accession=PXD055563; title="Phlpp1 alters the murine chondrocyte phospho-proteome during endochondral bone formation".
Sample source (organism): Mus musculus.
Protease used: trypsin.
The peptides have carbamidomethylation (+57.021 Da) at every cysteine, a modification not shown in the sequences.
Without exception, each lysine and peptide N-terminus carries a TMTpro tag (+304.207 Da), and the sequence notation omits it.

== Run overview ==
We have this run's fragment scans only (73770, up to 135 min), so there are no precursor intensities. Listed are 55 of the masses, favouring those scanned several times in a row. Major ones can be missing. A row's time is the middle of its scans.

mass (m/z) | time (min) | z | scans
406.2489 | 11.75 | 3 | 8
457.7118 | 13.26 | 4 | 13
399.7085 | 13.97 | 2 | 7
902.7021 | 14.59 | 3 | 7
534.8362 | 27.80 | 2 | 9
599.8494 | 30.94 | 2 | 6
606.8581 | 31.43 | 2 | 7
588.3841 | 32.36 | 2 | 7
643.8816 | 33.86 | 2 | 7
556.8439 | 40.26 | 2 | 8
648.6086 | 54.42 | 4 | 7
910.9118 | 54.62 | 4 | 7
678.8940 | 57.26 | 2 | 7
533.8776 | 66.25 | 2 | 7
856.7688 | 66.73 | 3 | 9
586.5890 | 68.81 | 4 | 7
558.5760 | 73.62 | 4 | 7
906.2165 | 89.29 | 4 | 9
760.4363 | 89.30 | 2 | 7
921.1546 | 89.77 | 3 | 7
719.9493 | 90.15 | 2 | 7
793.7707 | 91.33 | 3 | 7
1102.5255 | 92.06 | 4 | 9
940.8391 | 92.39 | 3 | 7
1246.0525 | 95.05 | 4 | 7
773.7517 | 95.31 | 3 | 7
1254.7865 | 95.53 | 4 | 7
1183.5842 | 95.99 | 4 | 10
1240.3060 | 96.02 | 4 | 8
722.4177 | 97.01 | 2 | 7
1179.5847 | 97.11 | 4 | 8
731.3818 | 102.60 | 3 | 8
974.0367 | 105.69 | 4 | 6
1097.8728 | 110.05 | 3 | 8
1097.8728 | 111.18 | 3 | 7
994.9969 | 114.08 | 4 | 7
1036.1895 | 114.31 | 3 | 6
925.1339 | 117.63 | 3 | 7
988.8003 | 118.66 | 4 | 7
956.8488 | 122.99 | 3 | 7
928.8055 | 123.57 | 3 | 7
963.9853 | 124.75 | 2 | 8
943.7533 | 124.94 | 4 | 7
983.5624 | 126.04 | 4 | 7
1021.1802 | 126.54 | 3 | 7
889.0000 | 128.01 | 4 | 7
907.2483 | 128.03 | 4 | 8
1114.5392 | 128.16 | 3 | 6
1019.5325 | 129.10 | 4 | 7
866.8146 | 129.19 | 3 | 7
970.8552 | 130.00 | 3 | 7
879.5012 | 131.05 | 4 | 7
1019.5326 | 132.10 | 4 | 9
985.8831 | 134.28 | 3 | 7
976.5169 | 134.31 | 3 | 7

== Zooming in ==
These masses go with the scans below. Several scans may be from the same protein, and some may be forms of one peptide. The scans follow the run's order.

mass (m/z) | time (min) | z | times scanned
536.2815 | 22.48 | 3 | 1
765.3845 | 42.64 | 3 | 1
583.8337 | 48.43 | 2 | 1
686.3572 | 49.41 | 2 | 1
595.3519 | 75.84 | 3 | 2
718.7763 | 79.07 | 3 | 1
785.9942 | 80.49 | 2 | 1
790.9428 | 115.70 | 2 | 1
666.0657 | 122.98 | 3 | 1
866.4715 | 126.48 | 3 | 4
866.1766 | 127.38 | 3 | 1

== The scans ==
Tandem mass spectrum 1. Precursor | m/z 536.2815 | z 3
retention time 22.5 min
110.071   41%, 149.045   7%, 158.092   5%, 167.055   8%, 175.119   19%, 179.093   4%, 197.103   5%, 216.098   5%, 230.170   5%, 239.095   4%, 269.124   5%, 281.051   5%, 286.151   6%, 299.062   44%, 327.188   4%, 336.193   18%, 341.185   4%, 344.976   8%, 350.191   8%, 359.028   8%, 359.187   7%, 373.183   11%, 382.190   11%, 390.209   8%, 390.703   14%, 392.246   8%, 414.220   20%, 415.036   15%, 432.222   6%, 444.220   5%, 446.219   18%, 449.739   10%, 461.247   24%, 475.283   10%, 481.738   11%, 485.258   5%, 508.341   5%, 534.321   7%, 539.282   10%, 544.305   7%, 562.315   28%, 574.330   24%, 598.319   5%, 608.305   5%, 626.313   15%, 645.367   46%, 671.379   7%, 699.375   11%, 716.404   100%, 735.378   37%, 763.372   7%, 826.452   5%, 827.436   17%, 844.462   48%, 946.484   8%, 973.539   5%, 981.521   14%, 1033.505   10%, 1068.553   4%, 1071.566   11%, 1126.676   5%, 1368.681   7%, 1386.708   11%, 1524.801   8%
Matched peaks: 110.07 is immonium H | 158.09 is y1-NH3 | 175.12 is y1 | 216.10 is SQ internal | 286.15 is y2-NH3 | 350.19 is y7-NH3(2+) | 373.18 is y3-NH3 | 382.19 is b4(2+) | 390.21 is y3 | 392.25 is b1 | 414.22 is y8-NH3(2+) | 444.22 is y4-NH3 | 446.22 is b5(2+) | 461.25 is y4 | 475.28 is b2-CH4SO | 481.74 is b6(2+) | 539.28 is b2 | 562.32 is b3-CH4SO | 574.33 is y5 | 598.32 is a3 | 626.31 is b3 | 645.37 is y6 | 699.38 is y7-NH3 | 716.40 is y7 | 735.38 is a4 | 763.37 is b4 | 826.45 is y8-H2O | 827.44 is y8-NH3 | 844.46 is y8 | 981.52 is y9 | 1033.51 is b7 | 1068.55 is y10
Candidates:
1. SM[Oxidation]SHQAAIASQR - secure, 99%
From: Vacuolar protein sorting-associated protein 26B (Vps26b, Q8C0E2)

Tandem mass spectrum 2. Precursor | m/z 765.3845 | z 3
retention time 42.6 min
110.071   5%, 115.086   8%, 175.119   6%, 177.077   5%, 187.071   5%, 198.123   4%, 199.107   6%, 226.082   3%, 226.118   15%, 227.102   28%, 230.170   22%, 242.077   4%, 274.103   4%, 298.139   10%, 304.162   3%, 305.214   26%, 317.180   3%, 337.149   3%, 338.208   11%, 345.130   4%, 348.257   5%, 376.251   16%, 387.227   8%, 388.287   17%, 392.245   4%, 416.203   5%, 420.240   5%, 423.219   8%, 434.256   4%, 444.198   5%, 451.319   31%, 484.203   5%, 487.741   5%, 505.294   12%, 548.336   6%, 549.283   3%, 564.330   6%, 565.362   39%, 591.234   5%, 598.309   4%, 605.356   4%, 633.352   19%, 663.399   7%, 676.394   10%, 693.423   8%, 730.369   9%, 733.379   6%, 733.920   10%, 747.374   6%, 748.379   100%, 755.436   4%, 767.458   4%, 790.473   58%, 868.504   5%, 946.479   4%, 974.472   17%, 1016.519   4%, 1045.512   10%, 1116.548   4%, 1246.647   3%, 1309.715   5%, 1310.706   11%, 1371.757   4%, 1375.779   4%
Matched peaks: 187.07 is AD internal | 198.12 is PQ-CO internal | 199.11 is PE-CO internal | 226.12 is PQ internal | 227.10 is PE internal | 274.10 is ADS internal | 298.14 is PEA internal | 305.21 is cleaved tag | 348.26 is a1 | 376.25 is b1 | 387.23 is y4-NH3(2+) | 451.32 is y1 | 484.20 is PEAAD internal | 505.29 is b2 | 548.34 is y2-NH3 | 565.36 is y2 | 605.36 is a3 | 633.35 is b3 | 676.39 is y3-NH3 | 693.42 is y3 | 730.37 is b4-H2O | 748.38 is b4 | 790.47 is y4 | 946.48 is a6 | 974.47 is b6 | 1045.51 is b7 | 1116.55 is b8
Candidates:
1. AEQDPEAADSGEPQNK - secure, 99%
From: Telomeric repeat-binding factor 2-interacting protein 1 (Terf2ip, Q91VL8)
Looks chimeric with: STAVTTGSAK/2 at m/z 765.95, with 564.33 is b3 | 663.40 is b4 | 767.46 is y5 | 868.50 is y6

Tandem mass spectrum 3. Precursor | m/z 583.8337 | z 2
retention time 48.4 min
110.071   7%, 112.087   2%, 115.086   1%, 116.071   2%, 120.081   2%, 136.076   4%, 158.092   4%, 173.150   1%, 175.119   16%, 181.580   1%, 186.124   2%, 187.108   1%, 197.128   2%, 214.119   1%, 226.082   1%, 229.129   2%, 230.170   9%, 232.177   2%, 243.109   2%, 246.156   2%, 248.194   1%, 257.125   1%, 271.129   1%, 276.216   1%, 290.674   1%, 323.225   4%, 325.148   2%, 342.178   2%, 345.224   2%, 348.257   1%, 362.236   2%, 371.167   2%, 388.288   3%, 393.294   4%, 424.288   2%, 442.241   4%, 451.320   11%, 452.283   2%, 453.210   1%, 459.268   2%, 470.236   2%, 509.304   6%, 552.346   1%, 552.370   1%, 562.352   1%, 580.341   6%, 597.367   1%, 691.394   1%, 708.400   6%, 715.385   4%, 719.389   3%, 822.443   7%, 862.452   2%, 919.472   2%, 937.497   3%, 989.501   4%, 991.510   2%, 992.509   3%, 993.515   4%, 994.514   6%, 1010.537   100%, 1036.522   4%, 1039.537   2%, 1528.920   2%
Matched peaks: 112.09 is immonium R-NH3 | 120.08 is immonium F | 158.09 is y1-NH3 | 175.12 is y1 | 229.13 is y2-NH3 | 246.16 is y2 | 257.13 is GAQ internal | 342.18 is QNV internal | 345.22 is y3 | 371.17 is GAQN internal | 424.29 is a1 | 442.24 is y4-NH3 | 452.28 is b1 | 459.27 is y4 | 509.30 is b2 | 552.35 is a3 | 580.34 is b3 | 708.40 is b4 | 715.39 is y7 | 822.44 is b5
Candidates:
1. FGAQNVAR - secure, 99%
From: Telomeric repeat-binding factor 2-interacting protein 1 (Terf2ip, Q91VL8)

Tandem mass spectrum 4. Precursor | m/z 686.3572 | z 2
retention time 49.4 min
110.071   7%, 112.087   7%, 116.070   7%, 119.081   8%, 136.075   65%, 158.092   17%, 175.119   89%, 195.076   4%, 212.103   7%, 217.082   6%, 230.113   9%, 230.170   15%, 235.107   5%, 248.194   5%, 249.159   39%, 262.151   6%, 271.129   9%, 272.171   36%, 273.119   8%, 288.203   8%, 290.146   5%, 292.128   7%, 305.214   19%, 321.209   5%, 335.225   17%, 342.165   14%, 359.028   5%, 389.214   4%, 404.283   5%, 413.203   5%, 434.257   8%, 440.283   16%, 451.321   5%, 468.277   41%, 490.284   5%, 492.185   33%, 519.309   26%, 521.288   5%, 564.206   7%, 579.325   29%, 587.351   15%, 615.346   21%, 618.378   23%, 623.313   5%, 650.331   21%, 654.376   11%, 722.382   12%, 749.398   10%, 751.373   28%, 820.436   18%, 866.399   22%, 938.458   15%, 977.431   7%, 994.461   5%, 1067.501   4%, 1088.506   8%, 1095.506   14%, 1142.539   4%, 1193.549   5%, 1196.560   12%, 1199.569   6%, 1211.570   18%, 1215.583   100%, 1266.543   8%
Matched peaks: 112.09 is immonium R-NH3 | 136.08 is immonium Y | 158.09 is y1-NH3 | 175.12 is y1 | 273.12 is y2-NH3 | 290.15 is y2 | 305.21 is cleaved tag | 389.21 is y3 | 434.26 is b1 | 521.29 is b2 | 623.31 is y5 | 650.33 is b3 | 722.38 is y6 | 749.40 is b4 | 820.44 is b5 | 938.46 is y8
Candidates:
1. ESEVAYVDR - secure, 99%
From: Isoform 2 of Histone-lysine N-methyltransferase SETDB1 (Setdb1, O88974-2) (or a close relative)

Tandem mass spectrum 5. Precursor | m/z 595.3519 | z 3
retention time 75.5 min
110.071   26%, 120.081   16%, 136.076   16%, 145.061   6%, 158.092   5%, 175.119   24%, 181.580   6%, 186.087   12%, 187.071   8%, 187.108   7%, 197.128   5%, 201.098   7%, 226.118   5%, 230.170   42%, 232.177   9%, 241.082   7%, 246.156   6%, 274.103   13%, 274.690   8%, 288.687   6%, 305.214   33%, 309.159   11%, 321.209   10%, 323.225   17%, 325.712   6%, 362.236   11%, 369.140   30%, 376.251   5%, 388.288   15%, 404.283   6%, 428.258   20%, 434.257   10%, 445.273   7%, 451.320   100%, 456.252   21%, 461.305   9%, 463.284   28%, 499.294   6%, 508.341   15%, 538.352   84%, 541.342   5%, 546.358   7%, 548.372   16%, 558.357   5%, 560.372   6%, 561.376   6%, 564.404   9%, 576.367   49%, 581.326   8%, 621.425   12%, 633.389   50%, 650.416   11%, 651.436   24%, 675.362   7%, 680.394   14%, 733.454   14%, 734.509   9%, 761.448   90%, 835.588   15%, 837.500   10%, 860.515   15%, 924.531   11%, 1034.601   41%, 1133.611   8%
Matched peaks: 145.06 is SG internal | 158.09 is GQ-CO internal | 186.09 is GQ internal | 187.07 is GE internal | 187.11 is VS internal | 274.10 is SGE internal | 305.21 is cleaved tag | 362.24 is b1 | 445.27 is b2-H2O | 451.32 is y1 | 463.28 is b2 | 538.35 is y2 | 548.37 is a3 | 558.36 is b3-H2O | 576.37 is b3 | 633.39 is b4 | 651.44 is y3 | 733.45 is a5 | 761.45 is b5 | 837.50 is y5 | 860.52 is b6 | 924.53 is y6 | 1133.61 is b9
Candidates:
1. GTLGQVSGELSK - secure, 99%
From: Isoform 2 of Histone-lysine N-methyltransferase SETDB1 (Setdb1, O88974-2) (or a close relative)

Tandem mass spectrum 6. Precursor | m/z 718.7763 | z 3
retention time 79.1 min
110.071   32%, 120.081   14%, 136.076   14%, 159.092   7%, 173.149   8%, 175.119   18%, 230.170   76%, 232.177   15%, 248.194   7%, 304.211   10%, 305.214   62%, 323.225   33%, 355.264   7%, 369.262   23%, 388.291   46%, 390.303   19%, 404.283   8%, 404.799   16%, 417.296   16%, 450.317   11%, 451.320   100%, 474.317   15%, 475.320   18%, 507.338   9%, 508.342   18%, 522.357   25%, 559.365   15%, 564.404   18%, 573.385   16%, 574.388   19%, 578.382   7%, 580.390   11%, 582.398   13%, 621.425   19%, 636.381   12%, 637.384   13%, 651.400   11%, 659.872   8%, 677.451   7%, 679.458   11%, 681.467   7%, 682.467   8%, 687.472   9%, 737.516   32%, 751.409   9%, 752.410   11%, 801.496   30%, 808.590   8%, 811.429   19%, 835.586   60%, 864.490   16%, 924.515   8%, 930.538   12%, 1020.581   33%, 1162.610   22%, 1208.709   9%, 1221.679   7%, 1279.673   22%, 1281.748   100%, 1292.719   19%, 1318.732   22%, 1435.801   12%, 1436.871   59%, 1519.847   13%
Matched peaks: 305.21 is cleaved tag | 369.26 is b1(2+) | 451.32 is y1 | 507.34 is b4-NH3(2+) | 522.36 is y2 | 559.37 is b5(2+) | 651.40 is y3 | 659.87 is y9(2+) | 737.52 is b1 | 808.59 is a2 | 811.43 is y4 | 924.52 is y5 | 1020.58 is y6-NH3 | 1221.68 is y8 | 1318.73 is y9
Candidates:
1. KVPPSLLCEAK - secure, 99%
From: p21-activated protein kinase-interacting protein 1 (Pak1ip1, Q9DCE5)

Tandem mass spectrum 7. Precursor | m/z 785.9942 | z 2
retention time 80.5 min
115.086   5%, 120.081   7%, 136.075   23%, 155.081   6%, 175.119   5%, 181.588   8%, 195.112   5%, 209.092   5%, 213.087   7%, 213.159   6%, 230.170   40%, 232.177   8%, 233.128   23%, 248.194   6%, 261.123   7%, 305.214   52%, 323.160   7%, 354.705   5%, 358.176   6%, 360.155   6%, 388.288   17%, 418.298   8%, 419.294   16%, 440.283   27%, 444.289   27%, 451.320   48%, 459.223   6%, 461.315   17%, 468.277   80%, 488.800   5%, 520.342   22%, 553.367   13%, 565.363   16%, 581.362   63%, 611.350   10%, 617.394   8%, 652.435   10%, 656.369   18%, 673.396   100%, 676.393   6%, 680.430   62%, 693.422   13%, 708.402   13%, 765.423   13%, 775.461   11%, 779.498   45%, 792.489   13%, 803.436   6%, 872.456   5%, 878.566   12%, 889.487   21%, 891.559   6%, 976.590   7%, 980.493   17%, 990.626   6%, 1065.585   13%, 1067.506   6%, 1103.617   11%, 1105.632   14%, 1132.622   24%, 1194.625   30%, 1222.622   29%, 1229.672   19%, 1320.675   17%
Matched peaks: 136.08 is immonium Y | 305.21 is cleaved tag | 440.28 is a1 | 451.32 is y1 | 468.28 is b1 | 553.37 is a2 | 565.36 is y2 | 581.36 is b2 | 652.44 is a3 | 676.39 is y3-NH3 | 680.43 is b3 | 693.42 is y3 | 775.46 is y4-NH3 | 779.50 is b4 | 792.49 is y4 | 878.57 is b5 | 891.56 is y5 | 990.63 is y6
Candidates:
1. YIVVVQNK - secure, 99%
From: p21-activated protein kinase-interacting protein 1 (Pak1ip1, Q9DCE5)

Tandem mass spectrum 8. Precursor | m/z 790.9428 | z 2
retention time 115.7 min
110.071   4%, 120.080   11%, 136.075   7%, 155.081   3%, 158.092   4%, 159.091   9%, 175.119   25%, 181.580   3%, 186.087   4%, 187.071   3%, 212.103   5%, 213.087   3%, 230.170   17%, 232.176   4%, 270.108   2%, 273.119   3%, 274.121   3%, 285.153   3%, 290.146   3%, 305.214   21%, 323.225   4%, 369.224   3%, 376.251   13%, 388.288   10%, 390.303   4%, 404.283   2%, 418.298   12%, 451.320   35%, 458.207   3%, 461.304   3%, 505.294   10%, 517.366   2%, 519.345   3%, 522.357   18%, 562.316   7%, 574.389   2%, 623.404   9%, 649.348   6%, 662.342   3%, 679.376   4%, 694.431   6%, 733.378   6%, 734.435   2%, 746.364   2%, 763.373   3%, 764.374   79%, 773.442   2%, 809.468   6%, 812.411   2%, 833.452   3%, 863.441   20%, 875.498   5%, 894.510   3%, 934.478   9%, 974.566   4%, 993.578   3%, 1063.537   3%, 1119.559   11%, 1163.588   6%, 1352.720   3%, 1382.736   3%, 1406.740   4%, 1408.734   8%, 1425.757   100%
Matched peaks: 158.09 is y1-NH3 | 159.09 is immonium W | 175.12 is y1 | 273.12 is y2-NH3 | 290.15 is y2 | 305.21 is cleaved tag | 390.30 is a1 | 418.30 is b1 | 519.35 is b2 | 679.38 is b3 | 875.50 is b5-H2O | 974.57 is b6-H2O | 1163.59 is y9
Candidates:
1. LTCLTVWLDR - probable, 90%
From: p21-activated protein kinase-interacting protein 1 (Pak1ip1, Q9DCE5)

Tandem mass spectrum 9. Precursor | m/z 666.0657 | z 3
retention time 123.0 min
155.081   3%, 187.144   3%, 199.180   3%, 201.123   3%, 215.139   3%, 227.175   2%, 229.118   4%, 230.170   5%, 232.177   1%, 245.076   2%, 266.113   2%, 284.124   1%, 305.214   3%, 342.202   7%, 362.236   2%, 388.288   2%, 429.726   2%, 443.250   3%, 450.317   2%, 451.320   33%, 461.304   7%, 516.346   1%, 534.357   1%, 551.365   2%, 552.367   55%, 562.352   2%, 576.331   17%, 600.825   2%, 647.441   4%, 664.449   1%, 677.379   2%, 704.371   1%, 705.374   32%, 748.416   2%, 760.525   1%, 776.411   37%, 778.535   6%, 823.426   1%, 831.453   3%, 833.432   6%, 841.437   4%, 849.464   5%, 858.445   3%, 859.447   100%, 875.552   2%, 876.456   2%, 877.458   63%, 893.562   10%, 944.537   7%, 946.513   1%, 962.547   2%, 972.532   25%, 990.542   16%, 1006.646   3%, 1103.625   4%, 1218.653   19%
Matched peaks: 187.14 is TI-CO internal | 199.18 is II-CO internal | 201.12 is ID-CO internal | 215.14 is TI internal | 227.18 is II internal | 229.12 is ID internal | 245.08 is DE internal | 305.21 is cleaved tag | 342.20 is IID internal | 362.24 is b1 | 443.25 is TIID internal | 451.32 is y1 | 461.30 is b2 | 534.36 is y2-H2O | 551.37 is y7-H2O(2+) | 552.37 is y2 | 576.33 is b3 | 647.44 is y3-H2O | 677.38 is a4 | 705.37 is b4 | 748.42 is a5 | 760.53 is y4-H2O | 776.41 is b5 | 778.54 is y4 | 849.46 is a6 | 859.45 is b6-H2O | 875.55 is y5-H2O | 877.46 is b6 | 893.56 is y5 | 962.55 is a7 | 972.53 is b7-H2O | 990.54 is b7 | 1006.65 is y6 | 1103.63 is b8 | 1218.65 is b9
Candidates:
1. GVDEATIIDILTK - secure, 99%
From: Annexin A1 (Anxa1, P10107)

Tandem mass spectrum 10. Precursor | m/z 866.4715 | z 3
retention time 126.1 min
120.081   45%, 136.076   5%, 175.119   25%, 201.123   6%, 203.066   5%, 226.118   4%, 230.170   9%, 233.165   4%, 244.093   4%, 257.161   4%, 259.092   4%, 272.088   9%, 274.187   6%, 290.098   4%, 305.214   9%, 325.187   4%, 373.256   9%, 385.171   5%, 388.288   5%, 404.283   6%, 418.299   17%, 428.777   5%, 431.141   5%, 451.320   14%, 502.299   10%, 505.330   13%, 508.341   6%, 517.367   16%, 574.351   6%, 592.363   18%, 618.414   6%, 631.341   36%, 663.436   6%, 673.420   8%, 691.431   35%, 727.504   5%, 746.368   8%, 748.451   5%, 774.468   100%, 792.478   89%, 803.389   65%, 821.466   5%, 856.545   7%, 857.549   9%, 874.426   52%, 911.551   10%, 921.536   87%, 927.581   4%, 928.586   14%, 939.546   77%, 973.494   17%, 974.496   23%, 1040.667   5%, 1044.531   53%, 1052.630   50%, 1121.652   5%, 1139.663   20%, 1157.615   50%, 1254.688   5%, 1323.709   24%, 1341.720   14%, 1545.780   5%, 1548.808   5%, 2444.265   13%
Matched peaks: 120.08 is immonium F | 175.12 is y1 | 201.12 is VT internal | 203.07 is SD internal | 244.09 is AGD internal | 257.16 is y2-NH3 | 259.09 is EE internal | 272.09 is SDS-H2O internal | 274.19 is y2 | 290.10 is SDS internal | 305.21 is cleaved tag | 373.26 is y3 | 418.30 is b1 | 431.14 is GDEE internal | 502.30 is y4 | 505.33 is b2 | 574.35 is b3-H2O | 592.36 is b3 | 631.34 is y5 | 663.44 is a4 | 673.42 is b4-H2O | 691.43 is b4 | 746.37 is y6 | 774.47 is b5-H2O | 792.48 is b5 | 803.39 is y7 | 874.43 is y8 | 911.55 is a6 | 921.54 is b6-H2O | 939.55 is b6 | 973.49 is y9 | 1044.53 is y10 | 1052.63 is b7 | 1121.65 is b8-H2O | 1139.66 is b8 | 1157.62 is y11 | 1254.69 is b9 | 1323.71 is b10-H2O | 1341.72 is b10 | 1545.78 is y15
Candidates:
1. ISSVTFLSDSVLAVAGDEEVVR - secure, 99%
From: p21-activated protein kinase-interacting protein 1 (Pak1ip1, Q9DCE5)
Looks chimeric with: VLPLEALVTDAGEVTEM[Oxidation]GK/3 at m/z 866.15, with 451.32 is y1 | 508.34 is y2 | 517.37 is b2 | 727.50 is b4 | 856.55 is b5 | 927.58 is b6 | 1040.67 is b7

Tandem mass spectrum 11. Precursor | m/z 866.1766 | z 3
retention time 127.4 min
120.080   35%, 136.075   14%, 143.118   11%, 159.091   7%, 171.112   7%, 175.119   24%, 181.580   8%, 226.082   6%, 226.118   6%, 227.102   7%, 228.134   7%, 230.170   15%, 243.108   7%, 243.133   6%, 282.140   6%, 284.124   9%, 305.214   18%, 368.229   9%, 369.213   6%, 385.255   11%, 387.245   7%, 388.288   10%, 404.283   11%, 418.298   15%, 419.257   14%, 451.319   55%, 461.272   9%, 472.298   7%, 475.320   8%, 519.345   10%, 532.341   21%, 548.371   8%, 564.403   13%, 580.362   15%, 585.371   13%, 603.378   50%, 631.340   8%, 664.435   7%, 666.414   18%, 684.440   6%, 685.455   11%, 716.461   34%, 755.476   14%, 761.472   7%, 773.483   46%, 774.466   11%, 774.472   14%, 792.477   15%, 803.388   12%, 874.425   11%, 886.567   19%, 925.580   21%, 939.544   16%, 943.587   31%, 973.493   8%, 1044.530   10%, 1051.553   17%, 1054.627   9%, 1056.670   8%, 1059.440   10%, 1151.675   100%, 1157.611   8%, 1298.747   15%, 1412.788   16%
Matched peaks: 120.08 is immonium F | 143.12 is IG-CO internal | 171.11 is IG internal | 175.12 is y1 | 227.10 is PE internal | 228.13 is GIG internal | 243.11 is QN internal | 284.12 is PEG internal | 305.21 is cleaved tag | 368.23 is y3-NH3 | 385.26 is y3 | 419.26 is b1 | 532.34 is b2 | 585.37 is y5 | 603.38 is b3 | 684.44 is y6 | 716.46 is b4 | 755.48 is y7 | 773.48 is b5 | 886.57 is b6 | 925.58 is y9 | 943.59 is b7 | 1054.63 is y10 | 1056.67 is b8 | 1151.68 is y11 | 1298.75 is y12 | 1412.79 is y13
Candidates:
1. NLAIGIGIQNFPEGLAVSLPLR - secure, 99%
From: Zinc transporter ZIP11 (Slc39a11, Q8BWY7)

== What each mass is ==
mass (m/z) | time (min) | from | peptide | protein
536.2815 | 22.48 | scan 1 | SM[Oxidation]SHQAAIASQR | Vps26b
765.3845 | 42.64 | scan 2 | AEQDPEAADSGEPQNK | Terf2ip
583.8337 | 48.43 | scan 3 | FGAQNVAR | Terf2ip
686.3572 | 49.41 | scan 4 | ESEVAYVDR | Setdb1 (or a close relative)
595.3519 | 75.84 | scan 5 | GTLGQVSGELSK | Setdb1 (or a close relative)
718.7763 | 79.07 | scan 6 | KVPPSLLCEAK | Pak1ip1
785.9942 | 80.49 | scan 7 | YIVVVQNK | Pak1ip1
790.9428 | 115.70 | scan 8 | LTCLTVWLDR | Pak1ip1
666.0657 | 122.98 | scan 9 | GVDEATIIDILTK | Anxa1
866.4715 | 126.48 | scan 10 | ISSVTFLSDSVLAVAGDEEVVR | Pak1ip1
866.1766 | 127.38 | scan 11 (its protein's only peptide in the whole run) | NLAIGIGIQNFPEGLAVSLPLR | Slc39a11 (rests on one peptide)

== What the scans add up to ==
- Scans 2 and 3: 2 peptides of Telomeric repeat-binding factor 2-interacting protein 1 (Terf2ip, Q91VL8). These scans cover residues 210-225 and 379-386 of its 393 residues.
- Scans 4 and 5: 2 peptides of Isoform 2 of Histone-lysine N-methyltransferase SETDB1 (Setdb1, O88974-2). These scans cover residues 72-80 and 183-194 of its 488 residues. Each could also come from a close relative.
- Scans 6, 7, 8 and 10: 4 peptides of p21-activated protein kinase-interacting protein 1 (Pak1ip1, Q9DCE5). These scans cover residues 179-186, 207-228, 281-291 and 296-305 of its 382 residues.